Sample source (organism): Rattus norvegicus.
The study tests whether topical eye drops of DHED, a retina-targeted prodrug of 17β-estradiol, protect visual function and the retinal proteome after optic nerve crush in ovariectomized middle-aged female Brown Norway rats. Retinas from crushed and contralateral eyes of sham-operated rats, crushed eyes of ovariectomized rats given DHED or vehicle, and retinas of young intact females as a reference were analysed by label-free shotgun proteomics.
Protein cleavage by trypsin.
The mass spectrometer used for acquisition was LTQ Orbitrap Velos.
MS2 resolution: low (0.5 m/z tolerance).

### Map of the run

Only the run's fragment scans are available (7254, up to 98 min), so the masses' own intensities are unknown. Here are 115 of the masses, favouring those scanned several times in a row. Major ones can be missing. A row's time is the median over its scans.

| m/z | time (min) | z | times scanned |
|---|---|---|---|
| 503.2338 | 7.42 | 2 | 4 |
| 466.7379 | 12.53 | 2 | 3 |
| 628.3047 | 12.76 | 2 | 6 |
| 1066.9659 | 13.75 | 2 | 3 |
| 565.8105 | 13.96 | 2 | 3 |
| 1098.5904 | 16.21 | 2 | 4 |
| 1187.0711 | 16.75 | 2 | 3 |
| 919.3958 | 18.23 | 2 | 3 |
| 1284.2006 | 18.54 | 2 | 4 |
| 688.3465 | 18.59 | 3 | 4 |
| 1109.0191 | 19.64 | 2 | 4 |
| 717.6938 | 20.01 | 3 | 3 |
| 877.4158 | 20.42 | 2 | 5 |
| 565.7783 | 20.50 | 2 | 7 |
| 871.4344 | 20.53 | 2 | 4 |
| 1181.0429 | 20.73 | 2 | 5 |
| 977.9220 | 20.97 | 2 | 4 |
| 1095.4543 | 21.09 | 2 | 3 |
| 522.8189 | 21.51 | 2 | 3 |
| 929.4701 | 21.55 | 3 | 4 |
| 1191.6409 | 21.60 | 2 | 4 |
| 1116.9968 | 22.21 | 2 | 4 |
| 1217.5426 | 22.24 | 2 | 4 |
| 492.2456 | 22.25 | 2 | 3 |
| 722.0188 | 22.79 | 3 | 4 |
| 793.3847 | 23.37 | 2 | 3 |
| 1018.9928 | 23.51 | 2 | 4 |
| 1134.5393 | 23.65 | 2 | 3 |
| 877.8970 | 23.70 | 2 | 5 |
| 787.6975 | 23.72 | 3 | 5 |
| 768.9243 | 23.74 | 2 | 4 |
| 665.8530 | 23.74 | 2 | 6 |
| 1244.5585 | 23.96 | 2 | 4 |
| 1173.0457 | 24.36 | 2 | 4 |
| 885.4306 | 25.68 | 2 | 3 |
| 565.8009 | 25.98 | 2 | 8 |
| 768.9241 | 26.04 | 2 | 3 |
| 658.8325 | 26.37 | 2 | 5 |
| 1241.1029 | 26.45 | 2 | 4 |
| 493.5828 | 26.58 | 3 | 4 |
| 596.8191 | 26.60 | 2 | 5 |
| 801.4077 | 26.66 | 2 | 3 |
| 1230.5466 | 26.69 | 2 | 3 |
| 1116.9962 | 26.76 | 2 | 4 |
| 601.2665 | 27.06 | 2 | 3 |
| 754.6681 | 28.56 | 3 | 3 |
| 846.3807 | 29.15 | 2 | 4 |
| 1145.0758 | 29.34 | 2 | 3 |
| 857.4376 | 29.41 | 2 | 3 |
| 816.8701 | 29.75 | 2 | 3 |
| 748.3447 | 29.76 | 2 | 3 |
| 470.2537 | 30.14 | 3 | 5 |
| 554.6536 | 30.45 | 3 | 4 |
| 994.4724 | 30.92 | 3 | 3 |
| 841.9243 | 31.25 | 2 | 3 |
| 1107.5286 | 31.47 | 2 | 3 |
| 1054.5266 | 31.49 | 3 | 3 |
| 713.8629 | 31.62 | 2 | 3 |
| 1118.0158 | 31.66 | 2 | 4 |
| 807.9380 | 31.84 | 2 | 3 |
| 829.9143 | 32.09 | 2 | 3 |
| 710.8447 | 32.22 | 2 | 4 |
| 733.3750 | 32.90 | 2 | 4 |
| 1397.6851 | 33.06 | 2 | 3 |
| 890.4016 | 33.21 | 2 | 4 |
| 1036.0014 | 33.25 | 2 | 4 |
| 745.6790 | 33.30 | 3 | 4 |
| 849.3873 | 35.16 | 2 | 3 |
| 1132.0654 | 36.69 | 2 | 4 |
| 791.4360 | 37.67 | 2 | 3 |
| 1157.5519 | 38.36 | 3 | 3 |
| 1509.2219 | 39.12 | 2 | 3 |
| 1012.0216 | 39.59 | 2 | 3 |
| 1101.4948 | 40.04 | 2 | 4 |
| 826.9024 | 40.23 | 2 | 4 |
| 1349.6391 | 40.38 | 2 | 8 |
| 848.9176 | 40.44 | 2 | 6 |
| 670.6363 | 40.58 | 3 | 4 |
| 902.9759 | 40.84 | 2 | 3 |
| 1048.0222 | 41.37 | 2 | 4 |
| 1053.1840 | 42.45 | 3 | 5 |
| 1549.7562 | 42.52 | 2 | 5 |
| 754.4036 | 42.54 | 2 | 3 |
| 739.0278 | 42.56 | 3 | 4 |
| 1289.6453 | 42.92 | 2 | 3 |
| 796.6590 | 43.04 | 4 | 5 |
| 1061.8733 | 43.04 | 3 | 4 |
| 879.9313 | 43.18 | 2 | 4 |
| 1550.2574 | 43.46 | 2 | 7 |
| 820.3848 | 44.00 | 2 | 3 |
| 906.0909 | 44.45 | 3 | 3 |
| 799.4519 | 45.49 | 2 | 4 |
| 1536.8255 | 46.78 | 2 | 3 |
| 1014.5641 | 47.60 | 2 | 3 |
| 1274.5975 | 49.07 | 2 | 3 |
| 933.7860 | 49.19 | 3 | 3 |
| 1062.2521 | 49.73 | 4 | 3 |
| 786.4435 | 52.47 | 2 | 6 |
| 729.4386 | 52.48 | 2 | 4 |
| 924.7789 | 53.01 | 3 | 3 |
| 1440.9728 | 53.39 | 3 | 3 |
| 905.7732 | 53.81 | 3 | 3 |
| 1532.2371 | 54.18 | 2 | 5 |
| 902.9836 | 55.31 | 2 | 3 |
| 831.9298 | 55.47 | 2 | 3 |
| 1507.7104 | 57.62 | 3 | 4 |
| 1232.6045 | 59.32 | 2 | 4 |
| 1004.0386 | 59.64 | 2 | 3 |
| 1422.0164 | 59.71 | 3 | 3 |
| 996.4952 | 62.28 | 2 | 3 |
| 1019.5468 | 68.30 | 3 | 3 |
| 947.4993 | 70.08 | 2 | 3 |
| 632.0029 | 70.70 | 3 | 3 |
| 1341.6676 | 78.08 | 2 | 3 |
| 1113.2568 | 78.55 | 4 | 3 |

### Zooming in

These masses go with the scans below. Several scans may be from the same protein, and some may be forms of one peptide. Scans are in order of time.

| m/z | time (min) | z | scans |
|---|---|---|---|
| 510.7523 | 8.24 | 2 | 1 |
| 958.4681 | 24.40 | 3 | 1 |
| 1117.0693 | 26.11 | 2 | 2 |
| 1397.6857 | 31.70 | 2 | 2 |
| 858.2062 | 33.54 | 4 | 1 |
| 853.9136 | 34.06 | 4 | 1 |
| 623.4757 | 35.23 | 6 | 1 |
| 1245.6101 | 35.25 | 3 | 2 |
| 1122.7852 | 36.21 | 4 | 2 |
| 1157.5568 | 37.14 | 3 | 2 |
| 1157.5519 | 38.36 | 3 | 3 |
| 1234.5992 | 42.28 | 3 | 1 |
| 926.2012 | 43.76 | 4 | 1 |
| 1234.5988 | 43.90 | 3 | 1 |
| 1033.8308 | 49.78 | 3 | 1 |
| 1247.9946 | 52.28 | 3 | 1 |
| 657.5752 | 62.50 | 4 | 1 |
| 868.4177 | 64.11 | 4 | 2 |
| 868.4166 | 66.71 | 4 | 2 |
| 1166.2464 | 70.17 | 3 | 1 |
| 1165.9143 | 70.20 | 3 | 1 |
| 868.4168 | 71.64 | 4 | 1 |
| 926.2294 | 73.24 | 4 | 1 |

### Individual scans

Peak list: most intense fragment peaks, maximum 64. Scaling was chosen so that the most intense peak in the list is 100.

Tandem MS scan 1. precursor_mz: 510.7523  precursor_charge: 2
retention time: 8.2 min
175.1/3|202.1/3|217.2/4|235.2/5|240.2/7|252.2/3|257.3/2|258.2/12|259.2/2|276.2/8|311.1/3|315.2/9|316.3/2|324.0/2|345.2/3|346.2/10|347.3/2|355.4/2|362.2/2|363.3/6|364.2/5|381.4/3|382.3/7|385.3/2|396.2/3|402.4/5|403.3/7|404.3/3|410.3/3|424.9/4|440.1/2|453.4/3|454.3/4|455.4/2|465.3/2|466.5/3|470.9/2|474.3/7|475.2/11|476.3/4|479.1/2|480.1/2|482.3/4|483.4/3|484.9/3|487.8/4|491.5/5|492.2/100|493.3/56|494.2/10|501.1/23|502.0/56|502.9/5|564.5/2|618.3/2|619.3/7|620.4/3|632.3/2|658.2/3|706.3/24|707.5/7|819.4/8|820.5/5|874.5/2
Putative peptide: NSLSSEQQK (very high)
Source protein: Lysophospholipid acyltransferase 5 (Lpcat3, Q5FVN0)
Labelled peaks:
m/z 202.1: b2
m/z 257.3: y2-H2O
m/z 258.2: y2-NH3
m/z 315.2: b3
m/z 403.3: y3
m/z 410.3: y7++
m/z 502.0: precursor-H2O++
m/z 618.3: b6
m/z 619.3: y5
m/z 620.4: y5 M+1
m/z 706.3: y6
m/z 707.5: y6 M+1
m/z 819.4: y7
m/z 820.5: y7 M+1
m/z 874.5: b8

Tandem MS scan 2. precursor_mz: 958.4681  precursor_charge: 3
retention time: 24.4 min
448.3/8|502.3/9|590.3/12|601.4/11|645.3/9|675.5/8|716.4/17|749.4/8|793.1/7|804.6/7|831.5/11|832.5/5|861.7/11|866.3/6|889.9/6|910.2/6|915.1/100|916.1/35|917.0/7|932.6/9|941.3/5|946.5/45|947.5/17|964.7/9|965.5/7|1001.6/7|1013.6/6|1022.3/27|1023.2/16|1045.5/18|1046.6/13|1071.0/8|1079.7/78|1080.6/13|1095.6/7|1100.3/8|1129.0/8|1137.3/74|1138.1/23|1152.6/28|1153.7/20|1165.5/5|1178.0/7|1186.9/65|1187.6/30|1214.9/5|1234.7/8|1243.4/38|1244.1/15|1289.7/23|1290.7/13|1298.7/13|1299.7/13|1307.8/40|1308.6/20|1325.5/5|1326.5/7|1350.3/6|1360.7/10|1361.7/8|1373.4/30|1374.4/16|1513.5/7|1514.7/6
Putative peptide: KMEIVDDDVPSFHAHGYQEKVSSVR (very high)
Source protein: Beta-crystallin B2 (Crybb2, P62697)
Labelled peaks:
m/z 448.3: y4
m/z 502.3: b4
m/z 601.4: b5
m/z 645.3: y11++
m/z 675.5: y6
m/z 716.4: b6
m/z 749.4: y13++
m/z 793.1: b14++
m/z 804.6: y7
m/z 831.5: b7
m/z 832.5: b7 M+1
m/z 861.7: b15++ or b23-H2O+++
m/z 889.9: b16++
m/z 915.1: y16++
m/z 932.6: y8
m/z 946.5: b8
m/z 947.5: b8 M+1
m/z 964.7: y17++
m/z 1022.3: y18++
m/z 1045.5: b9
m/z 1046.6: b9 M+1
m/z 1079.7: y19++
m/z 1095.6: y9
m/z 1100.3: b19++
m/z 1137.3: y20++
m/z 1152.6: y10
m/z 1153.7: y10 M+1
m/z 1186.9: y21++
m/z 1243.4: y22++
m/z 1289.7: y11
m/z 1290.7: y11 M+1
m/z 1298.7: y23-H2O++
m/z 1307.8: y23++
m/z 1350.3: b24++
m/z 1360.7: y12
m/z 1361.7: y12 M+1
m/z 1373.4: y24++

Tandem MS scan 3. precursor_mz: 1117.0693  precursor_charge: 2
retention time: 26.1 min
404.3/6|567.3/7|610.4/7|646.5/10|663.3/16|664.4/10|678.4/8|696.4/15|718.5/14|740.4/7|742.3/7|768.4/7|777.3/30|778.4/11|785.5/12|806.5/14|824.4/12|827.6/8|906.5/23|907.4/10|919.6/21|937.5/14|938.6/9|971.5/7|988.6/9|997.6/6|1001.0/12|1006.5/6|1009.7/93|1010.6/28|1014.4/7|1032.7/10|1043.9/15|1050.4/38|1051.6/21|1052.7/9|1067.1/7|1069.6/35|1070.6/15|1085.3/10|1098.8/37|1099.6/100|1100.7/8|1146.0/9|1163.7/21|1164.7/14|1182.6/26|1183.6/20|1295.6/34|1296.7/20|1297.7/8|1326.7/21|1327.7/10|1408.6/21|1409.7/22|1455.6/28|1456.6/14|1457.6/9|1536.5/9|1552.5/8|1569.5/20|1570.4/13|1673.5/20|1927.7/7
Putative peptide: VDSQEHKIILYENPNFTGK picked at isotope +1 (very high)
Source protein: Beta-crystallin B2 (Crybb2, P62697)
Labelled peaks:
m/z 663.3: y6
m/z 678.4: b6-H2O
m/z 696.4: b6
m/z 777.3: y7
m/z 778.4: y7 M+1
m/z 785.5: b13++
m/z 806.5: b7-H2O
m/z 824.4: b7
m/z 906.5: y8
m/z 907.4: y8 M+1
m/z 919.6: b8-H2O
m/z 937.5: b8
m/z 938.6: b8 M+1
m/z 1009.7: y17++
m/z 1050.4: b9
m/z 1051.6: b9 M+1
m/z 1067.1: y18++
m/z 1069.6: y9
m/z 1070.6: y9 M+1
m/z 1163.7: b10
m/z 1164.7: b10 M+1
m/z 1182.6: y10
m/z 1183.6: y10 M+1
m/z 1295.6: y11
m/z 1296.7: y11 M+1
m/z 1326.7: b11
m/z 1327.7: b11 M+1
m/z 1408.6: y12
m/z 1409.7: y12 M+1
m/z 1455.6: b12
m/z 1456.6: b12 M+1

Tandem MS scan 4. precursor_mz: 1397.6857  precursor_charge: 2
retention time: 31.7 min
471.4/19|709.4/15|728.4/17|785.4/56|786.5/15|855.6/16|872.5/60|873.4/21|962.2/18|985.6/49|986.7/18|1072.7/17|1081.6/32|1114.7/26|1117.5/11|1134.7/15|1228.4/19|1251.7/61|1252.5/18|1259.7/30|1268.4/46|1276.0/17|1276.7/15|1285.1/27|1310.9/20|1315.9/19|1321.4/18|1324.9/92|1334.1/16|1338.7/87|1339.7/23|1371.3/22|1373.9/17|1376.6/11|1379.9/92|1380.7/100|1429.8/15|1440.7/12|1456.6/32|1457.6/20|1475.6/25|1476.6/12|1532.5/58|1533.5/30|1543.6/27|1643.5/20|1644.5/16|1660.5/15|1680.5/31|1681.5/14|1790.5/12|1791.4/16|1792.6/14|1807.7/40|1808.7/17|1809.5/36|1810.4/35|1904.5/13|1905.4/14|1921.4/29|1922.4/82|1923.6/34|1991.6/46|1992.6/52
Putative peptide: IIIFEQENFQGHSHELSGPC[+57.0215]PNLK (very high)
Source protein: Beta-crystallin B2 (Crybb2, P62697)
Labelled peaks:
m/z 471.4: y4
m/z 728.4: y6
m/z 785.4: y7
m/z 786.5: y7 M+1
m/z 855.6: b7-H2O
m/z 872.5: y8
m/z 985.6: y9
m/z 986.7: y9 M+1
m/z 1114.7: y10
m/z 1117.5: b9-NH3
m/z 1134.7: b9
m/z 1228.4: y21++
m/z 1251.7: y11
m/z 1252.5: y11 M+1
m/z 1338.7: y12
m/z 1339.7: y12 M+1
m/z 1456.6: b12
m/z 1457.6: b12 M+1
m/z 1475.6: y13
m/z 1476.6: y13 M+1
m/z 1532.5: y14
m/z 1533.5: y14 M+1
m/z 1543.6: b13
m/z 1660.5: y15
m/z 1680.5: b14
m/z 1681.5: b14 M+1
m/z 1807.7: y16
m/z 1808.7: y16 M+1

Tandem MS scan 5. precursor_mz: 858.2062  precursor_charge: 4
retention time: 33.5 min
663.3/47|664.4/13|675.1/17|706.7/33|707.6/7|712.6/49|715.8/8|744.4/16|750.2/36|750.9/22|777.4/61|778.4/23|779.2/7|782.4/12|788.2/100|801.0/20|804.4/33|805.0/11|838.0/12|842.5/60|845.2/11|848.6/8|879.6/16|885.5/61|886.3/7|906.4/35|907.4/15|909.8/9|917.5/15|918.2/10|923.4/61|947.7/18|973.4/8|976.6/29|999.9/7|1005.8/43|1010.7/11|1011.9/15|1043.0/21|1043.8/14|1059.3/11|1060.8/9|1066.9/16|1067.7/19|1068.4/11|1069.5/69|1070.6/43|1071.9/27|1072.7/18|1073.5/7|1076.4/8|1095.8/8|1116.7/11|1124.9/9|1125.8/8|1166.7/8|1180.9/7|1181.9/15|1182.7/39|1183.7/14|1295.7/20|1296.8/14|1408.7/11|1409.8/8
Putative peptide: TDSLSSLRPIKVDSQEHKIILYENPNFTGK (very high)
Source protein: Beta-crystallin B2 (Crybb2, P62697)
Labelled peaks:
m/z 663.3: y6
m/z 664.4: y6 M+1
m/z 712.6: b19+++
m/z 750.2: b20+++ or b14++
m/z 777.4: y7
m/z 778.4: y7 M+1
m/z 842.5: b22+++ or b8-H2O
m/z 885.5: b23+++
m/z 906.4: y8
m/z 907.4: y8 M+1
m/z 909.8: y23+++
m/z 923.4: b24+++
m/z 947.7: b17++
m/z 1069.5: y9
m/z 1116.7: y19++
m/z 1124.9: b20++
m/z 1182.7: y10
m/z 1183.7: y10 M+1
m/z 1295.7: y11
m/z 1296.8: y11 M+1
m/z 1408.7: y12
m/z 1409.8: y12 M+1

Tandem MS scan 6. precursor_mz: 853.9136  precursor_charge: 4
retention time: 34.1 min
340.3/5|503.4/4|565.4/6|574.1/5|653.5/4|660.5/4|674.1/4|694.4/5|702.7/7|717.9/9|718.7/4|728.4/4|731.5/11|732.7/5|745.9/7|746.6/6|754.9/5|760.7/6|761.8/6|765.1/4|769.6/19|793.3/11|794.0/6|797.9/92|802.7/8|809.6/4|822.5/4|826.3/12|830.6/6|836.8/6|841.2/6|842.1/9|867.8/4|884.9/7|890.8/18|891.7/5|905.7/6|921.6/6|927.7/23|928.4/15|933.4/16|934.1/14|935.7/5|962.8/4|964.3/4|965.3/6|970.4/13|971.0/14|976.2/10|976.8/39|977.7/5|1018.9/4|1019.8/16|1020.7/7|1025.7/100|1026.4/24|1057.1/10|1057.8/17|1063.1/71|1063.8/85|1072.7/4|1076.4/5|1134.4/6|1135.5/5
Putative peptide: IIIFEQENFQGHSHELSGPCPNLKETGMEK (very high)
Source protein: Beta-crystallin B2 (Crybb2, P62697)
Labelled peaks:
m/z 340.3: b3
m/z 565.4: y5
m/z 694.4: y6
m/z 717.9: y20+++
m/z 802.7: y15++
m/z 822.5: y7
m/z 890.8: y24+++
m/z 933.4: y25+++
m/z 976.2: y26+++
m/z 1063.1: y28+++

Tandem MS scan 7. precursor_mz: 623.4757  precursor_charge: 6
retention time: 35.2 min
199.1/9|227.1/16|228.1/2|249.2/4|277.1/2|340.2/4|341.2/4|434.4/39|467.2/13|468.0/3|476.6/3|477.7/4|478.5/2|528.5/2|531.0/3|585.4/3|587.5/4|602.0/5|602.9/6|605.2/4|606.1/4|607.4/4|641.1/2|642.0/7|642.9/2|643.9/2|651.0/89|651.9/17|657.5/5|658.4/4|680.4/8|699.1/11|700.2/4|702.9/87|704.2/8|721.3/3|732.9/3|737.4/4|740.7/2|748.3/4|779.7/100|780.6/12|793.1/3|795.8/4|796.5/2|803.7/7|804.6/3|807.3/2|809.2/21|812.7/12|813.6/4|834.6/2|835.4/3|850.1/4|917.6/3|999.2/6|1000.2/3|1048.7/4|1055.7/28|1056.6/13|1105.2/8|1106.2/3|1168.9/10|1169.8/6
Putative peptide: IILYENPNFTGKKMEIVDDDVPSFHAHGYQEK picked at isotope +1 (low)
Source protein: Beta-crystallin B2 (Crybb2, P62697), if the peptide is right
Labelled peaks:
m/z 199.1: a2
m/z 227.1: b2
m/z 340.2: b3
m/z 651.0: y11++
m/z 702.9: b18+++
m/z 779.7: b20+++
m/z 812.7: b21+++
m/z 1168.9: b20++

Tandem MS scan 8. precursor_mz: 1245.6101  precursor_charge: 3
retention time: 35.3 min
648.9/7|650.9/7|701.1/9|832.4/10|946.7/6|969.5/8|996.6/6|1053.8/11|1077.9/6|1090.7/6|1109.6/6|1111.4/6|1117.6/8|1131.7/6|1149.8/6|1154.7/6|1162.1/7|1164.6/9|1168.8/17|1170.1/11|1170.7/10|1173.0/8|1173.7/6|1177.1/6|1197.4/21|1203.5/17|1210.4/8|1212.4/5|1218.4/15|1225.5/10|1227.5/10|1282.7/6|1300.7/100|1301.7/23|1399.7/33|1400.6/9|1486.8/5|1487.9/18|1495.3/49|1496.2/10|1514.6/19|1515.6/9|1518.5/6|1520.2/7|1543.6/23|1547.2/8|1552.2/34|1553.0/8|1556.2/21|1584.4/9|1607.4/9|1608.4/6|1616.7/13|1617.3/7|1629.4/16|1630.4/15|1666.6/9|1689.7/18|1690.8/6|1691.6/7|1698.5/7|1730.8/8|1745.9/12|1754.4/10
Putative peptide: IILYENPNFTGKKMEIVDDDVPSFHAHGYQEK (very high)
Source protein: Beta-crystallin B2 (Crybb2, P62697)
Labelled peaks:
m/z 650.9: y11++
m/z 832.4: y7
m/z 946.7: b16++
m/z 969.5: y8
m/z 1053.8: b18++
m/z 1168.8: b20++
m/z 1173.0: y20++
m/z 1203.5: y10
m/z 1218.4: b21++
m/z 1282.7: y11-H2O
m/z 1300.7: y11
m/z 1301.7: y11 M+1
m/z 1399.7: y12
m/z 1400.6: y12 M+1
m/z 1487.9: b26++
m/z 1495.3: y26++
m/z 1514.6: y13
m/z 1515.6: y13 M+1
m/z 1547.2: b27-H2O++
m/z 1552.2: y27++
m/z 1556.2: b27++
m/z 1616.7: y28++
m/z 1666.6: b29++
m/z 1698.5: y29++
m/z 1745.9: y30-H2O++

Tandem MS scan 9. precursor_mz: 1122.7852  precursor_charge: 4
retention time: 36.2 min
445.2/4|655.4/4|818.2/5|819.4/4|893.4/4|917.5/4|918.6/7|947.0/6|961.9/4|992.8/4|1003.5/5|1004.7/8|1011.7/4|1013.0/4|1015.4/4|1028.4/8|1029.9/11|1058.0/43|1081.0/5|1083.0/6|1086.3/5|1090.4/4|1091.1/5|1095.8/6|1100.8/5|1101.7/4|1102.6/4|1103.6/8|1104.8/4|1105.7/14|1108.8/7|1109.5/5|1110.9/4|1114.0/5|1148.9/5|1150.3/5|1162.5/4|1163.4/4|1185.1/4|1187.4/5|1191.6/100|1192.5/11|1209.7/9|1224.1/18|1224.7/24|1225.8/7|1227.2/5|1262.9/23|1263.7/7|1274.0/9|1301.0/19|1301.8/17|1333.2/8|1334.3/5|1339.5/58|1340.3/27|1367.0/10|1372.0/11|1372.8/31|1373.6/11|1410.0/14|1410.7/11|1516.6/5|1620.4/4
Putative peptide: MEIVDDDVPSFHAHGYQEKVSSVRVQSGTWVGYQYPGYR picked at isotope +1 (moderate)
Source protein: Beta-crystallin B2 (Crybb2, P62697), if the peptide is right
Labelled peaks:
m/z 655.4: y5
m/z 818.2: b7
m/z 917.5: b8
m/z 1003.5: y8
m/z 1095.8: y19++
m/z 1102.6: y9
m/z 1224.1: y32+++
m/z 1274.0: y22++
m/z 1301.0: y34+++
m/z 1339.5: y35+++
m/z 1372.0: y36+++
m/z 1620.4: y28++

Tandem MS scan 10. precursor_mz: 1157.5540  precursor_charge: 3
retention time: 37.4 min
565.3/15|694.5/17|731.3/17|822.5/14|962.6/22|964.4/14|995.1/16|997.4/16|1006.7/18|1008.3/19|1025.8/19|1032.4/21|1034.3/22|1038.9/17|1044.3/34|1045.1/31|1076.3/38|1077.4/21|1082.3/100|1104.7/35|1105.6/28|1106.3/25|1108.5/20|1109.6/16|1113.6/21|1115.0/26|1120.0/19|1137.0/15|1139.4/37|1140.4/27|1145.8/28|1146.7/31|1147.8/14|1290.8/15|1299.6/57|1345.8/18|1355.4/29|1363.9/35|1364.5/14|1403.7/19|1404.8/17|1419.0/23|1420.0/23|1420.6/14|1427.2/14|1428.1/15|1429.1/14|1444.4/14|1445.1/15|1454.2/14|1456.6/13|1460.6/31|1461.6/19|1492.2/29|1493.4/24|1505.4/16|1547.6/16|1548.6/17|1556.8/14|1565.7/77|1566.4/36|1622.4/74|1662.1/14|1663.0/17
Against scan 4, the neutral mass is about 676.28 Da heavier. Recurring here: scan 4's b12. Moved by the same mass, divided by the ion's charge: scan 4's y8 to 1548.6 (y14 here), y21++ to 1566.4 (y27++ here).
Putative peptide: IIIFEQENFQGHSHELSGPC[+57.0215]PN[+0.9840]LKETGMEK (low); alternatively IIIFEQENFQGHSHELSGPC[+57.0215]PNLKETGMEK picked at isotope +1 (very low); alternatively IIIFEQEN[+0.9840]FQGHSHELSGPC[+57.0215]PNLKETGMEK (very low); alternatively IIIFEQENFQ[+0.9840]GHSHELSGPC[+57.0215]PNLKETGMEK (very low)
Source protein: Beta-crystallin B2 (Crybb2, P62697)
Labelled peaks for the first candidate:
m/z 565.3: y5
m/z 694.5: y6
m/z 822.5: y7 or y15-H2O++
m/z 964.4: y17++
m/z 1008.3: y18++
m/z 1032.4: y9-H2O
m/z 1034.3: b18++
m/z 1076.3: y19++
m/z 1082.3: y28+++ or b19++
m/z 1104.7: y20++
m/z 1299.6: y23++
m/z 1363.9: y24++
m/z 1428.1: y25++
m/z 1456.6: b12
m/z 1548.6: y14
m/z 1566.4: y27++
m/z 1622.4: y28++
m/z 1663.0: b29++

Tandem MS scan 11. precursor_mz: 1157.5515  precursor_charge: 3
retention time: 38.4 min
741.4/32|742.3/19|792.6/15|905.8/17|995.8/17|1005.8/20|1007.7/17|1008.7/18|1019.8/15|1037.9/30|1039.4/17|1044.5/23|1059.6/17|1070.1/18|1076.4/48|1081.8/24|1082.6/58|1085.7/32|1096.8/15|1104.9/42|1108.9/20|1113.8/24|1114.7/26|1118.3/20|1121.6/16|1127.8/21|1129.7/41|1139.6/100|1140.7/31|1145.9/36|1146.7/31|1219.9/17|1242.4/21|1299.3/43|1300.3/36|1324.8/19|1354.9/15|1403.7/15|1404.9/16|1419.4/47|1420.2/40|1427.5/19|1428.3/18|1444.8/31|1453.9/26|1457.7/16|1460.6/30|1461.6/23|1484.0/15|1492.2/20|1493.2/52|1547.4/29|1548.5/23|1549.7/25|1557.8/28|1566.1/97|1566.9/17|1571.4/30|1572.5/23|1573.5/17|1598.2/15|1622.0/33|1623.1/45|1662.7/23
Putative peptide: IIIFEQ[+0.9840]ENFQGHSHELSGPC[+57.0215]PNLKETGMEK (very low); alternatively IIIFEQEN[+0.9840]FQGHSHELSGPC[+57.0215]PNLKETGMEK (very low); alternatively IIIFEQENFQ[+0.9840]GHSHELSGPC[+57.0215]PNLKETGMEK (very low); alternatively IIIFEQENFQGHSHELSGPC[+57.0215]PN[+0.9840]LKETGMEK (very low)
Source protein: Beta-crystallin B2 (Crybb2, P62697), if the peptide is right
Labelled peaks for the first candidate:
m/z 905.8: b15++
m/z 1005.8: b17++
m/z 1007.7: y18++
m/z 1044.5: y27+++
m/z 1076.4: y19++
m/z 1104.9: y20++
m/z 1242.4: y22++
m/z 1299.3: y23++
m/z 1403.7: y12
m/z 1444.8: b25-H2O++
m/z 1453.9: b25++
m/z 1457.7: b12
m/z 1460.6: y13
m/z 1461.6: y13 M+1
m/z 1547.4: y14
m/z 1548.5: y14 M+1
m/z 1566.1: y27++
m/z 1598.2: b28++
m/z 1623.1: y28++
m/z 1662.7: b29++

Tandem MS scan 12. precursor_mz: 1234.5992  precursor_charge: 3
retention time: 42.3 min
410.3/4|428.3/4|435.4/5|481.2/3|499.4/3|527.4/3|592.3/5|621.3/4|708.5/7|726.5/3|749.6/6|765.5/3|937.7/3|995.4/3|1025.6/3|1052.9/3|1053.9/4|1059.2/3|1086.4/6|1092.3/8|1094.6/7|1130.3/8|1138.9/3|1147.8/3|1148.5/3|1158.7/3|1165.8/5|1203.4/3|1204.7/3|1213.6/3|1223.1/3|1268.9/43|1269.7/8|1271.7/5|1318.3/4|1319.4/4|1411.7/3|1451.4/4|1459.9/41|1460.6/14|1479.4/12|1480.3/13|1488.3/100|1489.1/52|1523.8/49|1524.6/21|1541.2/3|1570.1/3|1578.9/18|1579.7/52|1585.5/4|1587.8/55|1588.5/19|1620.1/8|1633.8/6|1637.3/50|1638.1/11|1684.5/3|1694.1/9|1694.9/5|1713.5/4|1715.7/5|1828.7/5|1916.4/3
Putative peptide: AGSVLVQAGPWVGYEQANC[+57.0215]KGEQFVFEKGEYPR picked at isotope +1 (high)
Source protein: Beta-crystallin B2 (Crybb2, P62697)
Labelled peaks:
m/z 410.3: b5-H2O
m/z 428.3: b5
m/z 435.4: y3
m/z 499.4: a6
m/z 527.4: b6
m/z 621.3: y5
m/z 708.5: b8-H2O
m/z 726.5: b8
m/z 749.6: y6
m/z 1025.6: y8
m/z 1147.8: b12-H2O
m/z 1148.5: b12-NH3
m/z 1158.7: y19++
m/z 1268.9: y21++
m/z 1271.7: y10
m/z 1318.3: y22++
m/z 1459.9: y24++
m/z 1479.4: y25-H2O++
m/z 1488.3: y25++
m/z 1523.8: y26++
m/z 1578.9: y27-H2O++
m/z 1587.8: y27++
m/z 1633.8: b30++
m/z 1637.3: y28++
m/z 1694.1: y29++

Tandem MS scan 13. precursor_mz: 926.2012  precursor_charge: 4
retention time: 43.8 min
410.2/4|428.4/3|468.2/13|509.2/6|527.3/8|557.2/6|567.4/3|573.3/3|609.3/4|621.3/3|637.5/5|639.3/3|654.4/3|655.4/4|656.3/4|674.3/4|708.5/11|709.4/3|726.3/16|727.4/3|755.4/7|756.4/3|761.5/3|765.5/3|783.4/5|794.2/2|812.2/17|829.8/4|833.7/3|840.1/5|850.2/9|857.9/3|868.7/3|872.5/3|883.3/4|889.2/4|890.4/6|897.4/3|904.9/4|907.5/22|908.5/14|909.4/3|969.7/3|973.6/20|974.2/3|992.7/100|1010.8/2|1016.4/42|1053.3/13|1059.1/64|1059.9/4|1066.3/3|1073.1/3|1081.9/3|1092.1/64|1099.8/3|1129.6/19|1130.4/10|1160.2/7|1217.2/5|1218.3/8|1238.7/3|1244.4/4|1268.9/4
Putative peptide: AGSVLVQAGPWVGYEQANC[+57.0215]KGEQFVFEKGEYPR picked at isotope +1 (moderate); alternatively AGSVLVQAGPWVGYEQANC[+57.0215]KGEQ[+0.9840]FVFEKGEYPR (very low)
Source protein: Beta-crystallin B2 (Crybb2, P62697), if the peptide is right
Labelled peaks for the first candidate:
m/z 410.2: b5-H2O
m/z 428.4: b5
m/z 509.2: b6-H2O
m/z 527.3: b6
m/z 621.3: y5
m/z 655.4: b7
m/z 708.5: b8-H2O
m/z 726.3: b8
m/z 727.4: b8 M+1
m/z 783.4: b9
m/z 973.6: y24+++
m/z 992.7: y25+++
m/z 1016.4: y26+++
m/z 1092.1: y28+++
m/z 1129.6: y29+++

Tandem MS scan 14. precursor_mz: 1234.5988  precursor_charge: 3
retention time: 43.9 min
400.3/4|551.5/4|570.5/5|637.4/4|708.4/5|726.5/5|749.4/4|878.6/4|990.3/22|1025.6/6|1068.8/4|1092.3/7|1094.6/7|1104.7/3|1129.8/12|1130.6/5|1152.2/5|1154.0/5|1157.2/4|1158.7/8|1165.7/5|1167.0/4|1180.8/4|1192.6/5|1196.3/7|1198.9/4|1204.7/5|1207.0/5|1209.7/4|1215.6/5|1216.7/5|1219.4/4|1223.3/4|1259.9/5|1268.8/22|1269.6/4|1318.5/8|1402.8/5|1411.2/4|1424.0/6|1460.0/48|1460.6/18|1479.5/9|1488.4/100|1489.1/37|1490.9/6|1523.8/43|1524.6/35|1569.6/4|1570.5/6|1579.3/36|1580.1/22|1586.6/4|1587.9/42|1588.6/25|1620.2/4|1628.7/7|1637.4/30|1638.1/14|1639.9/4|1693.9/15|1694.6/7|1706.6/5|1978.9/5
Putative peptide: AGSVLVQAGPWVGYEQANC[+57.0215]KGEQFVFEKGEYPR picked at isotope +1 (high)
Source protein: Beta-crystallin B2 (Crybb2, P62697)
Labelled peaks:
m/z 400.3: a5
m/z 637.4: b7-H2O
m/z 708.4: b8-H2O
m/z 726.5: b8
m/z 749.4: y6
m/z 878.6: y7
m/z 1025.6: y8
m/z 1129.8: y29+++
m/z 1158.7: y19++
m/z 1165.7: b12
m/z 1215.6: b23++
m/z 1268.8: y21++
m/z 1318.5: y22++
m/z 1411.2: y23++
m/z 1460.0: y24++
m/z 1479.5: y25-H2O++ or y25-NH3++
m/z 1488.4: y25++
m/z 1523.8: y26++
m/z 1587.9: y27++
m/z 1637.4: y28++
m/z 1693.9: y29++

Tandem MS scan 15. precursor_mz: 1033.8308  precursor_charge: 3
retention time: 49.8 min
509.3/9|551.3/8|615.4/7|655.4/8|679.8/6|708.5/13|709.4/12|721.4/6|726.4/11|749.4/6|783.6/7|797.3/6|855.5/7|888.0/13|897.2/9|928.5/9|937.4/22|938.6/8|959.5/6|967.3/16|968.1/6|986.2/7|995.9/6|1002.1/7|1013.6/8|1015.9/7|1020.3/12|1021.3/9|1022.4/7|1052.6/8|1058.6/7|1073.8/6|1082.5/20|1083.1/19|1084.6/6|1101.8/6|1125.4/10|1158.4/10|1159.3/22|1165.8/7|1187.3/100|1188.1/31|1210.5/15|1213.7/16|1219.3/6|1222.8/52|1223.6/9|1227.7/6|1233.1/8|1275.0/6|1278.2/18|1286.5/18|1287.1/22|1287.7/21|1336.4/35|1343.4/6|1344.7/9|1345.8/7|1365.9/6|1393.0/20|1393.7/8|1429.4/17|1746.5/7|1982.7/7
Putative peptide: AGSVLVQAGPWVGYEQAN[+0.9840]C[+57.0215]KGEQFVFEK (very low); alternatively AGSVLVQAGPWVGYEQ[+0.9840]ANC[+57.0215]KGEQFVFEK (very low); alternatively AGSVLVQAGPWVGYEQANC[+57.0215]KGEQFVFEK picked at isotope +1 (very low); alternatively AGSVLVQAGPWVGYEQANC[+57.0215]KGEQ[+0.9840]FVFEK (very low)
Source protein: Beta-crystallin B2 (Crybb2, P62697), if the peptide is right
Labelled peaks for the first candidate:
m/z 509.3: b6-H2O
m/z 655.4: b7
m/z 708.5: b8-H2O
m/z 726.4: b8
m/z 783.6: b9
m/z 797.3: y6
m/z 986.2: b19-H2O++
m/z 1159.3: y19++
m/z 1165.8: b12
m/z 1187.3: y20++
m/z 1222.8: b13
m/z 1278.2: y22-H2O++
m/z 1287.1: y22++
m/z 1336.4: y23++
m/z 1393.0: y24++

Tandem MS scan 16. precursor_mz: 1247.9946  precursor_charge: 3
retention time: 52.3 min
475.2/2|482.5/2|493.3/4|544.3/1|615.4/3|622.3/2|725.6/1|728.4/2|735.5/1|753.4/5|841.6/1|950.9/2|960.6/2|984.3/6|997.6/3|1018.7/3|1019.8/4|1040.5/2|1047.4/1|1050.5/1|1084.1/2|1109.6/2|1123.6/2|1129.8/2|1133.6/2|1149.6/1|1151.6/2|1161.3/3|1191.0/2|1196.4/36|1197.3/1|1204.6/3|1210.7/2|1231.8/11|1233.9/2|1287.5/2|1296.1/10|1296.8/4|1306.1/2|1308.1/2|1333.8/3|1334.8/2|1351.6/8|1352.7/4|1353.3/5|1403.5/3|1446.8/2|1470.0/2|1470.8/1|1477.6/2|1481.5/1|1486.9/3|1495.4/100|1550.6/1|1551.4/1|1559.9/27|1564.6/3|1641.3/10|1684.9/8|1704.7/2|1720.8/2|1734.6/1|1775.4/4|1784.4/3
Putative peptide: LFISYEPSTLEAPQQAPALTDLTREELLAQIQR (very high)
Source protein: Retinol-binding protein 3 (Rbp3, G3V8Q4)
Labelled peaks:
m/z 615.4: y5
m/z 753.4: b6
m/z 984.3: y17++
m/z 1040.5: y28+++
m/z 1196.4: y21++
m/z 1231.8: y22++
m/z 1296.1: y23++
m/z 1333.8: b12-H2O
m/z 1334.8: b12-H2O M+1
m/z 1351.6: b12
m/z 1403.5: y25++
m/z 1495.4: y27++
m/z 1559.9: y28++
m/z 1564.6: b28++
m/z 1641.3: y29++
m/z 1684.9: y30++
m/z 1775.4: b32-H2O++
m/z 1784.4: b32++

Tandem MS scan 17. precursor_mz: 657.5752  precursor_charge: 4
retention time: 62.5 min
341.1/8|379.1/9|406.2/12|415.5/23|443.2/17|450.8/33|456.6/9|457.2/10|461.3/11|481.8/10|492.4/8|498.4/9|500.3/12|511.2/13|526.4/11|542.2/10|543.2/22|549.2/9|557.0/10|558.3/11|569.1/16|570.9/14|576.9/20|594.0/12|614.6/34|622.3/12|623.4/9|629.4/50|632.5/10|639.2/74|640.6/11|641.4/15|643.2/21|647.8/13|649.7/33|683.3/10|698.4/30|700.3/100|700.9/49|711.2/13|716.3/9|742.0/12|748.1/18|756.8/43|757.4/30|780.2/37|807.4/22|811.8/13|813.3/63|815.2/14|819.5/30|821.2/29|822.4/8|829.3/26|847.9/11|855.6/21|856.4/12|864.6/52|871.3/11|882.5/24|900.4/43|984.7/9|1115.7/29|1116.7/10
Putative peptide: TAVDLESLASQLTADLQEVSEDHR (very high)
Source protein: Retinol-binding protein 3 (Rbp3, G3V8Q4)
Labelled peaks:
m/z 500.3: b5
m/z 557.0: y9++
m/z 614.6: b12++ or y10++
m/z 629.4: b6
m/z 643.2: y5
m/z 649.7: y11++
m/z 698.4: b7-H2O
m/z 700.3: y12++
m/z 716.3: b7
m/z 756.8: y13++
m/z 815.2: b16++
m/z 819.5: y22+++
m/z 821.2: y14++
m/z 829.3: b8
m/z 864.6: y15++
m/z 871.3: y7
m/z 900.4: b9 or y16++
m/z 1115.7: b11
m/z 1116.7: b11 M+1

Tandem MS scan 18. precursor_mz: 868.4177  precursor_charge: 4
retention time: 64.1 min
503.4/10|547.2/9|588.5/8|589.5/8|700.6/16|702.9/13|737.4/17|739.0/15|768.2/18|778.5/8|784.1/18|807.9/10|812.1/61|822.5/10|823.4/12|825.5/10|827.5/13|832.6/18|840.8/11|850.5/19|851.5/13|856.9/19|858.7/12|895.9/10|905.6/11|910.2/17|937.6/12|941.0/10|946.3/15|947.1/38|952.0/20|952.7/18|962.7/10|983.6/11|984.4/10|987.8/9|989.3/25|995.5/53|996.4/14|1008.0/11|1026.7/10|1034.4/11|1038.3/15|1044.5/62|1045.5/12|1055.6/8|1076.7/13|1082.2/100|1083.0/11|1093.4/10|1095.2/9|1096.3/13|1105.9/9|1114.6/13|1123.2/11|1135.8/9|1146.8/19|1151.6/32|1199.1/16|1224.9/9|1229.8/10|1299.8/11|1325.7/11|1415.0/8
Putative peptide: IIIFEQENFQGHSHELSGPC[+57.0215]PN[+0.9840]LKETGMEK (very low); alternatively IIIFEQENFQGHSHELSGPC[+57.0215]PNLKETGMEK picked at isotope +1 (very low); alternatively IIIFEQEN[+0.9840]FQGHSHELSGPC[+57.0215]PNLKETGMEK (very low)
Source protein: Beta-crystallin B2 (Crybb2, P62697), if the peptide is right
Labelled peaks for the first candidate:
m/z 547.2: y5-H2O
m/z 702.9: y12++
m/z 822.5: y7 or y15-H2O++
m/z 895.9: y16++
m/z 905.6: b15++
m/z 995.5: y26+++
m/z 1008.0: y18++
m/z 1044.5: y27+++
m/z 1076.7: y19++
m/z 1082.2: y28+++ or b19++
m/z 1299.8: y23++

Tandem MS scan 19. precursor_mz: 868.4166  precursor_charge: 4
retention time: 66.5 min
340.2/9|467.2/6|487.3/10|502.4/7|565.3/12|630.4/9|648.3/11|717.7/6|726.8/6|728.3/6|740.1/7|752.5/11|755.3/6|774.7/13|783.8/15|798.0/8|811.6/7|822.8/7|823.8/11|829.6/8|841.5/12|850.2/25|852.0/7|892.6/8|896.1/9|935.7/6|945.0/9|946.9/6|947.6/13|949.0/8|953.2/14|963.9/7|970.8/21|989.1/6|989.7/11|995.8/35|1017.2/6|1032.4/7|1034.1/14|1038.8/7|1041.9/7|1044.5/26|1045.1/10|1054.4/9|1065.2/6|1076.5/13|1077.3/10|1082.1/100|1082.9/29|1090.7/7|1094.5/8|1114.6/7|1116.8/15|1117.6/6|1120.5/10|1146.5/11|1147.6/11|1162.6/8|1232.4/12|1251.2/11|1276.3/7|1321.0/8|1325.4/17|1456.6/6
Putative peptide: IIIFEQENFQGHSHELSGPC[+57.0215]PN[+0.9840]LKETGMEK (low); alternatively IIIFEQENFQGHSHELSGPC[+57.0215]PNLKETGMEK picked at isotope +1 (very low); alternatively IIIFEQEN[+0.9840]FQGHSHELSGPC[+57.0215]PNLKETGMEK (very low); alternatively IIIFEQENFQ[+0.9840]GHSHELSGPC[+57.0215]PNLKETGMEK (very low)
Source protein: Beta-crystallin B2 (Crybb2, P62697), if the peptide is right
Labelled peaks for the first candidate:
m/z 340.2: b3
m/z 487.3: b4
m/z 565.3: y5
m/z 896.1: y16++
m/z 953.2: b16-H2O++
m/z 995.8: y26+++
m/z 1032.4: y9-H2O
m/z 1034.1: b18++
m/z 1044.5: y27+++
m/z 1076.5: y19++
m/z 1082.1: y28+++ or b19++
m/z 1147.6: y10
m/z 1162.6: b20++
m/z 1325.4: b23++
m/z 1456.6: b12

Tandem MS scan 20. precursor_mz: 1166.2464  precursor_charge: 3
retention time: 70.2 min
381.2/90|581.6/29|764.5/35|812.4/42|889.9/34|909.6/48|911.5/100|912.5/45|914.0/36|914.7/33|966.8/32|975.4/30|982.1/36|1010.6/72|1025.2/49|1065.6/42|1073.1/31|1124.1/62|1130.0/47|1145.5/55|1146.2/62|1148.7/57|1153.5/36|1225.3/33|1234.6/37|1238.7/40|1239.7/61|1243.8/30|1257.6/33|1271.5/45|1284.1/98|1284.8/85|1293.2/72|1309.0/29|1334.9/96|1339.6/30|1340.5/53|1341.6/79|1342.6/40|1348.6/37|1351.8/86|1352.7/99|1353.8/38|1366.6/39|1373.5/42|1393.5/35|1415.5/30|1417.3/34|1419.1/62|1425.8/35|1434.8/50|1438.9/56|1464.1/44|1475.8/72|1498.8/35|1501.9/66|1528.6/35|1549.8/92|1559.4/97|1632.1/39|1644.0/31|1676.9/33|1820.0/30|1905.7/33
Putative peptide: VQVLLEEAKDLLSDWLDSTGGSEVTDNSIFSK picked at isotope +1 (low); alternatively VQ[+0.9840]VLLEEAKDLLSDWLDSTGGSEVTDNSIFSK (very low); alternatively VQVLLEEAKDLLSDWLDSTGGSEVTDN[+0.9840]SIFSK (very low)
Source protein: Cysteine--tRNA ligase, cytoplasmic (Cars1, A6HYC6), if the peptide is right
Labelled peaks for the first candidate:
m/z 381.2: y3
m/z 581.6: y5
m/z 911.5: y8
m/z 912.5: y8 M+1
m/z 982.1: y27+++
m/z 1010.6: b9 or y9
m/z 1073.1: y20++
m/z 1130.0: y21++
m/z 1238.7: b11
m/z 1243.8: b23++ or y23++
m/z 1293.2: b24++
m/z 1351.8: b12
m/z 1438.9: b13
m/z 1501.9: b28++
m/z 1528.6: y15 or y28++
m/z 1632.1: b30++

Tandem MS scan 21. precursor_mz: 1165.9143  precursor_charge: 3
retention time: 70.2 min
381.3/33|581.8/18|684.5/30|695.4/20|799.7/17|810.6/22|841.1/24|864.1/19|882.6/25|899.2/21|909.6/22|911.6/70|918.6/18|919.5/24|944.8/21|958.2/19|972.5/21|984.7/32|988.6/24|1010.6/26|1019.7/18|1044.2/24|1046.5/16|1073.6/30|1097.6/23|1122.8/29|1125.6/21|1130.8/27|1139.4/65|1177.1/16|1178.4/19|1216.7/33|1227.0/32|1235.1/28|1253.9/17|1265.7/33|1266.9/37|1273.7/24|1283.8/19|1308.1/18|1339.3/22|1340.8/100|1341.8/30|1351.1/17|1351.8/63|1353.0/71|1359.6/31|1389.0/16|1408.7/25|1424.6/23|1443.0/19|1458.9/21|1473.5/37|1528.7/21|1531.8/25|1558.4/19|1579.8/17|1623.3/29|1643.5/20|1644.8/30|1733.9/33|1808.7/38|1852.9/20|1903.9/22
Putative peptide: VQVLLEEAKDLLSDWLDSTGGSEVTDNSIFSK (high)
Source protein: Cysteine--tRNA ligase, cytoplasmic (Cars1, A6HYC6)
Labelled peaks:
m/z 381.3: y3
m/z 695.4: y6
m/z 810.6: y7
m/z 882.6: b8
m/z 911.6: y8
m/z 984.7: b17++
m/z 1010.6: y9 or b9
m/z 1125.6: b10
m/z 1283.8: y12
m/z 1308.1: y24++
m/z 1340.8: y13
m/z 1341.8: y13 M+1
m/z 1351.8: b12
m/z 1528.7: y15 or y28++
m/z 1558.4: b29++

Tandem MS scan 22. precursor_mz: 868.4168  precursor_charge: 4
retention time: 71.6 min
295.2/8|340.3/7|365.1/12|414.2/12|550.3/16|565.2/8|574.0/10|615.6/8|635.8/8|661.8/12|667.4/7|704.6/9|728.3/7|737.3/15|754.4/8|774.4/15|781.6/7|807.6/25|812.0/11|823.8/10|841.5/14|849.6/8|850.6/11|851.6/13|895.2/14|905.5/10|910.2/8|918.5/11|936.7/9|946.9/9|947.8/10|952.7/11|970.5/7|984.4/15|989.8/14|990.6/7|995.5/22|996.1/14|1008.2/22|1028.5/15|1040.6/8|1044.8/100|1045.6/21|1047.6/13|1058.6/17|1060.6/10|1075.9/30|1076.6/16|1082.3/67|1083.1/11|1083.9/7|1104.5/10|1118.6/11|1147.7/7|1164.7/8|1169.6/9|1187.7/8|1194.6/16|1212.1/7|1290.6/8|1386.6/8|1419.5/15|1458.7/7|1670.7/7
Putative peptide: IIIFEQENFQGHSHELSGPC[+57.0215]PNLKETGMEK picked at isotope +1 (very low); alternatively IIIFEQ[+0.9840]ENFQGHSHELSGPC[+57.0215]PNLKETGMEK (very low); alternatively IIIFEQEN[+0.9840]FQGHSHELSGPC[+57.0215]PNLKETGMEK (very low); alternatively IIIFEQENFQ[+0.9840]GHSHELSGPC[+57.0215]PNLKETGMEK (very low)
Source protein: Beta-crystallin B2 (Crybb2, P62697)
Labelled peaks for the first candidate:
m/z 340.3: b3
m/z 565.2: y5
m/z 574.0: y10++
m/z 774.4: y14++
m/z 895.2: y16++
m/z 905.5: b15++
m/z 918.5: y8-NH3
m/z 970.5: b8-NH3
m/z 995.5: y26+++
m/z 1075.9: y19++
m/z 1082.3: b19++ or y28+++
m/z 1104.5: y20++
m/z 1386.6: y12-NH3

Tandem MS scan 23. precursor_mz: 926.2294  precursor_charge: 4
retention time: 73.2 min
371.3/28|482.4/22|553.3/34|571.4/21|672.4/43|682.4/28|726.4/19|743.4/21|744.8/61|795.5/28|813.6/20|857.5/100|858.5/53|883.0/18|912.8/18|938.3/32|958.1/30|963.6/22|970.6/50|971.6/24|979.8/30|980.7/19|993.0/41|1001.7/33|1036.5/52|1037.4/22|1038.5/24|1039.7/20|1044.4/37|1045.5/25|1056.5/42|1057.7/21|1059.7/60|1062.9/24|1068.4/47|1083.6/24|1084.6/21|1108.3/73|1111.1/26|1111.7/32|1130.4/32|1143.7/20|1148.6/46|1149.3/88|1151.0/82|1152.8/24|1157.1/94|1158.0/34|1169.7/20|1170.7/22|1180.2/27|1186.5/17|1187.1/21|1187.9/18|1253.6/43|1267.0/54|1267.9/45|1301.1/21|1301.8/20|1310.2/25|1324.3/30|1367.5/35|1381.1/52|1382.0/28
Putative peptide: EKIEAELQDIC[+57.0215]SDVLELLDKYLILNATHAESK picked at isotope +1 (low); alternatively EKIEAELQDIC[+57.0215]SDVLELLDKYLILN[+0.9840]ATHAESK (very low)
Source protein: 14-3-3 protein beta/alpha (Ywhab, P35213), if the peptide is right
Labelled peaks for the first candidate:
m/z 371.3: b3
m/z 482.4: b4-H2O
m/z 571.4: y5 or b5
m/z 672.4: y6
m/z 682.4: b6-H2O
m/z 726.4: y7-NH3
m/z 743.4: y7
m/z 744.8: y13++
m/z 795.5: b7-H2O
m/z 813.6: b7
m/z 857.5: y8
m/z 858.5: y8 M+1
m/z 963.6: y25+++
m/z 970.6: y9
m/z 971.6: y9 M+1
m/z 979.8: y17++
m/z 1036.5: y18++
m/z 1044.4: y27+++ or b27+++
m/z 1056.5: b9
m/z 1083.6: y10
m/z 1111.1: y29+++
m/z 1169.7: b10
m/z 1187.1: y21++
m/z 1253.6: b21++
m/z 1267.0: y22++
m/z 1381.1: y24++

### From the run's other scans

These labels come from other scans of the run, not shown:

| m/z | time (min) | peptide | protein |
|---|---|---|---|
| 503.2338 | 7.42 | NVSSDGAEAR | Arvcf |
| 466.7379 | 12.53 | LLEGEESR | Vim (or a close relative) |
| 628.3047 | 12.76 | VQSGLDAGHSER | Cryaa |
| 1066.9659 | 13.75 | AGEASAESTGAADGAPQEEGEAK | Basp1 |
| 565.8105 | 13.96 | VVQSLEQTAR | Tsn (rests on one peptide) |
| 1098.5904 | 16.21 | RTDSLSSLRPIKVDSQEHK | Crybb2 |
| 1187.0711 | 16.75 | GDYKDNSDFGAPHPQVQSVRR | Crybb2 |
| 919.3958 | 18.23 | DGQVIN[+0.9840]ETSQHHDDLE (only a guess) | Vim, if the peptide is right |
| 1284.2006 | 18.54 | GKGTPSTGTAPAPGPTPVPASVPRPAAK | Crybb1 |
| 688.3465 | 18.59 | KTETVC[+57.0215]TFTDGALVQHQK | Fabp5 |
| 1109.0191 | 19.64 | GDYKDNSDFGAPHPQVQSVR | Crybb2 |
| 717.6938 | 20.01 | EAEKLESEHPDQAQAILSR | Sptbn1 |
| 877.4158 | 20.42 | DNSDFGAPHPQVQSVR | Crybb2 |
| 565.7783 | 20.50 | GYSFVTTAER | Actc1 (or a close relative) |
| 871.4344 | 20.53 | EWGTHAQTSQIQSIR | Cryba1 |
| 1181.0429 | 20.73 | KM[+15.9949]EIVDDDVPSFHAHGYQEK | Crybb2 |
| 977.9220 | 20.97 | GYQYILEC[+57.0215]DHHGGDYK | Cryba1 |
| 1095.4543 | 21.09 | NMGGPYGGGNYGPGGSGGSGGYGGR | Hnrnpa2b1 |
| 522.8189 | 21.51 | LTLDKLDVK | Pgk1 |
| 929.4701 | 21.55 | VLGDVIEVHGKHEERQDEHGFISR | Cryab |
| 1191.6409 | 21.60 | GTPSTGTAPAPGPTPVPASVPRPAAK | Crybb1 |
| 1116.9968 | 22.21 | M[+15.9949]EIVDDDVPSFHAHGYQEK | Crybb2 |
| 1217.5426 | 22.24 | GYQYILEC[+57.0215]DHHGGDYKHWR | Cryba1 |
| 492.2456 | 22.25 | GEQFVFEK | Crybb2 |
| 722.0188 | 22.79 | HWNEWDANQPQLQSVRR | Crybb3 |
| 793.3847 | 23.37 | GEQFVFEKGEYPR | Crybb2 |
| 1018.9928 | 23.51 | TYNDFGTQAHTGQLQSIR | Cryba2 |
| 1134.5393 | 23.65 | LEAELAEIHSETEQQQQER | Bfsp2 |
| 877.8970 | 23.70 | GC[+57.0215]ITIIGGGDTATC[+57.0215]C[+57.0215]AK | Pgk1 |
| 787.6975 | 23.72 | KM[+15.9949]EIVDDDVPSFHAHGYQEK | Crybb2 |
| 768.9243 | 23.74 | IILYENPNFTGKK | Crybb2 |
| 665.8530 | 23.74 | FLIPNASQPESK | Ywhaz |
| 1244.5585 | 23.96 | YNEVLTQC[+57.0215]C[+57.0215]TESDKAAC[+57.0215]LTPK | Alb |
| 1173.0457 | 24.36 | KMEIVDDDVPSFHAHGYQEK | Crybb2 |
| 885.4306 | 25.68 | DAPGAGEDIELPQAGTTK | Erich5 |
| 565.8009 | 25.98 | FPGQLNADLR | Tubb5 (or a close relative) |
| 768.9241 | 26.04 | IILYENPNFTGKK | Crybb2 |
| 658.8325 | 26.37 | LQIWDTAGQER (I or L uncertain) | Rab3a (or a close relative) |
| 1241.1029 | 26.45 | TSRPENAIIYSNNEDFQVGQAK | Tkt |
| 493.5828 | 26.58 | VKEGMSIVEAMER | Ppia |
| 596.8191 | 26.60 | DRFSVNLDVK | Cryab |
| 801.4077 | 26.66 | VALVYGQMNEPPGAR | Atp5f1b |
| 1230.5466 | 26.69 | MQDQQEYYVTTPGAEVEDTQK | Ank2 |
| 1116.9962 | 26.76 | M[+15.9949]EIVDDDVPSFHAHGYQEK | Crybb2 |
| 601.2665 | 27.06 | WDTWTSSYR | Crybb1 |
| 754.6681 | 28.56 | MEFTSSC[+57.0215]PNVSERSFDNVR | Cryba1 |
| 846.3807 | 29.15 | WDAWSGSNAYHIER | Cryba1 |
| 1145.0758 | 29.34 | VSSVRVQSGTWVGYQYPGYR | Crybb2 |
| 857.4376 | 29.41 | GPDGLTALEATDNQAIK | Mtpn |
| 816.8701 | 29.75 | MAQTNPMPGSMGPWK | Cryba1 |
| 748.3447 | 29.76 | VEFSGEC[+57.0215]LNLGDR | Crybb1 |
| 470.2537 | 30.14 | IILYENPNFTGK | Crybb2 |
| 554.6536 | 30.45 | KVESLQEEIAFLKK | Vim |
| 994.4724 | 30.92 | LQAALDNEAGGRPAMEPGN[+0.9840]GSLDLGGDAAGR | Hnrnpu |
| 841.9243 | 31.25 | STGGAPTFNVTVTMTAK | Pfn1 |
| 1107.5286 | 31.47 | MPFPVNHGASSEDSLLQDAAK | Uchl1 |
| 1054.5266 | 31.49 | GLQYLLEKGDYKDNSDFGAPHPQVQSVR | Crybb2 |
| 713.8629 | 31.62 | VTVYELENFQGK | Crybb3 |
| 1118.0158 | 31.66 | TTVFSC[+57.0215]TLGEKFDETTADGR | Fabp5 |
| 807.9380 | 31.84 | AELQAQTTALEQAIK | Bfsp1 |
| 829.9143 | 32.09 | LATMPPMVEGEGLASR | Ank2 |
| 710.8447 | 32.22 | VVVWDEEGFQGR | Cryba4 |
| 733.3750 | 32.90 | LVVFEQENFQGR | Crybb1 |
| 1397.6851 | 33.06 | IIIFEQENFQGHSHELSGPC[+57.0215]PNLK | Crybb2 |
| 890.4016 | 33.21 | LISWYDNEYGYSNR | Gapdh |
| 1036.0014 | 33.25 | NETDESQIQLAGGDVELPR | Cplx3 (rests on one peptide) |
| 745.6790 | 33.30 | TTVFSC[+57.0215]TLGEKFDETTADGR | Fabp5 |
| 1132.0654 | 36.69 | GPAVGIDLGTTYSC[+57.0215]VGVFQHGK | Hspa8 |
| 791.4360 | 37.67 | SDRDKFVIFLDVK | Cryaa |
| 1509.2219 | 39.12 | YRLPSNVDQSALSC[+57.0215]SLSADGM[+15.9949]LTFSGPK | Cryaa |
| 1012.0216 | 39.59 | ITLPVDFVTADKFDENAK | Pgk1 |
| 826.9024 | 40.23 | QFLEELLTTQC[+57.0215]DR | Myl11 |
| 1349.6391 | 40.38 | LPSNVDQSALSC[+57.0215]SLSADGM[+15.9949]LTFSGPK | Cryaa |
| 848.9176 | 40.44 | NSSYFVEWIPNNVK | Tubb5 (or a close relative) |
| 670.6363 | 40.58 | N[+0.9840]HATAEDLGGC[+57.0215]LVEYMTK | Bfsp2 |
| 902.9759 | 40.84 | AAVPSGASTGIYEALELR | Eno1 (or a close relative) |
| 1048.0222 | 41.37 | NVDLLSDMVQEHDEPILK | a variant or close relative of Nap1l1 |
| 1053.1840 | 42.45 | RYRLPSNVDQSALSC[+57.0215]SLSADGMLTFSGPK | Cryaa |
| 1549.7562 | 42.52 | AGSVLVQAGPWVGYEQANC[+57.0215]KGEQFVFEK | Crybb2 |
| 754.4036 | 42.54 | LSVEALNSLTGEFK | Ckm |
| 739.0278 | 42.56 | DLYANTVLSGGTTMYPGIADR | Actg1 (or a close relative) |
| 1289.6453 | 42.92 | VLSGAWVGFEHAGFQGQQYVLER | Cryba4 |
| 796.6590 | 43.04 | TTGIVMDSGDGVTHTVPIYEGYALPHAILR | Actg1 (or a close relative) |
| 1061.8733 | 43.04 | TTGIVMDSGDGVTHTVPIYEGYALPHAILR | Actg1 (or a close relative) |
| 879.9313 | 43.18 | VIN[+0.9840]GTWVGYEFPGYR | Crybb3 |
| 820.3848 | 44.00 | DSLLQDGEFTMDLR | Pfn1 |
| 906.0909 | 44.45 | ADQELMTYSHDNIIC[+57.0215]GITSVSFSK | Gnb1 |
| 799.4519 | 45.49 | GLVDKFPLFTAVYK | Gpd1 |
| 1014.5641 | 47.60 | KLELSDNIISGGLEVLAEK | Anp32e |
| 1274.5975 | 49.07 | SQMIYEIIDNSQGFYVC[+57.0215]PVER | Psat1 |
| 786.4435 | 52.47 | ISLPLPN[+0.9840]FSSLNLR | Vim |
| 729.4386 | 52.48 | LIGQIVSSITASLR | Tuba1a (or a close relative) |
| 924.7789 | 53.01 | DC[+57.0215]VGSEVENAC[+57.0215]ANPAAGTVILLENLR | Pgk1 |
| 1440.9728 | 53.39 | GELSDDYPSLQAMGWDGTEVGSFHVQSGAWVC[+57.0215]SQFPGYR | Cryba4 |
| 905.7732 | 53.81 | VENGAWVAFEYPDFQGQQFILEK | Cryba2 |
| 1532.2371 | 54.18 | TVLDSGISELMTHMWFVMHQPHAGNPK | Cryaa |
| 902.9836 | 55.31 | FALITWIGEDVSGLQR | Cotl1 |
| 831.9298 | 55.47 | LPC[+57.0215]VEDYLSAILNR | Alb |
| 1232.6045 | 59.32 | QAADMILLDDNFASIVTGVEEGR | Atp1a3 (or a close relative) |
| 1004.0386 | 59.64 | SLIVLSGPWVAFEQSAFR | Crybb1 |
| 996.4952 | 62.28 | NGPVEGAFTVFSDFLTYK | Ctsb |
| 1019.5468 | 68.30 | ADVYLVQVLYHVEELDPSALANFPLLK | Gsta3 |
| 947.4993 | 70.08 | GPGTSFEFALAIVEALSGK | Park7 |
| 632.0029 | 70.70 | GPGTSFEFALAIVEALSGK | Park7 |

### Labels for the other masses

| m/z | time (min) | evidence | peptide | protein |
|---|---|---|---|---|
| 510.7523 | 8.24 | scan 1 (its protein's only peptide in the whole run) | NSLSSEQQK | Lpcat3 (rests on one peptide) |
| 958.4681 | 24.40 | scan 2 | KMEIVDDDVPSFHAHGYQEKVSSVR | Crybb2 |
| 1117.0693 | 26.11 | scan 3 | VDSQEHKIILYENPNFTGK picked at isotope +1 | Crybb2 |
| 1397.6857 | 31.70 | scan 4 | IIIFEQENFQGHSHELSGPC[+57.0215]PNLK | Crybb2 |
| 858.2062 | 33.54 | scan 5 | TDSLSSLRPIKVDSQEHKIILYENPNFTGK | Crybb2 |
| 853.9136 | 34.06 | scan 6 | IIIFEQENFQGHSHELSGPCPNLKETGMEK | Crybb2 |
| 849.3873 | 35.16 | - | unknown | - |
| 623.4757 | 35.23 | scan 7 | IILYENPNFTGKKMEIVDDDVPSFHAHGYQEK picked at isotope +1 (uncertain) | Crybb2, if the peptide is right |
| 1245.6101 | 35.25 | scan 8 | IILYENPNFTGKKMEIVDDDVPSFHAHGYQEK | Crybb2 |
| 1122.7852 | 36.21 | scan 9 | MEIVDDDVPSFHAHGYQEKVSSVRVQSGTWVGYQYPGYR picked at isotope +1 (uncertain) | Crybb2, if the peptide is right |
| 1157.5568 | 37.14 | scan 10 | IIIFEQENFQGHSHELSGPC[+57.0215]PN[+0.9840]LKETGMEK (modification uncertain) | Crybb2 |
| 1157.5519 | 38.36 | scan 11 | IIIFEQ[+0.9840]ENFQGHSHELSGPC[+57.0215]PNLKETGMEK (only a guess) | Crybb2, if the peptide is right |
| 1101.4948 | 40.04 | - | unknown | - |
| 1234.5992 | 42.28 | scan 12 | AGSVLVQAGPWVGYEQANC[+57.0215]KGEQFVFEKGEYPR picked at isotope +1 | Crybb2 |
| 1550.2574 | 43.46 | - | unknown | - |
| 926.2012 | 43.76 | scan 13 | AGSVLVQAGPWVGYEQANC[+57.0215]KGEQFVFEKGEYPR picked at isotope +1 (uncertain) | Crybb2, if the peptide is right |
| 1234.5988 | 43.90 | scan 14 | AGSVLVQAGPWVGYEQANC[+57.0215]KGEQFVFEKGEYPR picked at isotope +1 | Crybb2 |
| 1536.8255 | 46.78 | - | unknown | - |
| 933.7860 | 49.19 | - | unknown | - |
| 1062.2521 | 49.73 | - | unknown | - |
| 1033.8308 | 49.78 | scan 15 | AGSVLVQAGPWVGYEQAN[+0.9840]C[+57.0215]KGEQFVFEK (only a guess) | Crybb2, if the peptide is right |
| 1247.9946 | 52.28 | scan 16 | LFISYEPSTLEAPQQAPALTDLTREELLAQIQR | Rbp3 |
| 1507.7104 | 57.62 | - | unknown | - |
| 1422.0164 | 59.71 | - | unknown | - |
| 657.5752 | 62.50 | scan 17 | TAVDLESLASQLTADLQEVSEDHR | Rbp3 |
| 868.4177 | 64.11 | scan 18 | IIIFEQENFQGHSHELSGPC[+57.0215]PN[+0.9840]LKETGMEK (only a guess) | Crybb2, if the peptide is right |
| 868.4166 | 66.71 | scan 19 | IIIFEQENFQGHSHELSGPC[+57.0215]PN[+0.9840]LKETGMEK (only a guess) | Crybb2, if the peptide is right |
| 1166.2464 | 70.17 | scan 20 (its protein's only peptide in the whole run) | VQVLLEEAKDLLSDWLDSTGGSEVTDNSIFSK picked at isotope +1 (only a guess) | Cars1, if the peptide is right (rests on one peptide) |
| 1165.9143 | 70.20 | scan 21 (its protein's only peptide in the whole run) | VQVLLEEAKDLLSDWLDSTGGSEVTDNSIFSK | Cars1 (rests on one peptide) |
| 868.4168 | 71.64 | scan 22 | IIIFEQENFQGHSHELSGPC[+57.0215]PNLKETGMEK picked at isotope +1 (modification uncertain) | Crybb2 |
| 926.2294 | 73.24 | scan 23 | EKIEAELQDIC[+57.0215]SDVLELLDKYLILNATHAESK picked at isotope +1 (only a guess) | Ywhab, if the peptide is right |
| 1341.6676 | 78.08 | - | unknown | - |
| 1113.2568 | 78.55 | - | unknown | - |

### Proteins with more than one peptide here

- Scans 2, 3, 4, 5, 6, 8, 10, 12, 14 and 22: 7 peptides of Beta-crystallin B2 (Crybb2, P62697). These scans cover residues 19-81 and 91-145 of its 205 residues. Scans 7, 9, 11, 13, 15, 18 and 19 may belong here too.
- Scans 16 and 17: 2 peptides of Retinol-binding protein 3 (Rbp3, G3V8Q4). These scans cover residues 87-119 and 673-696 of its 1234 residues.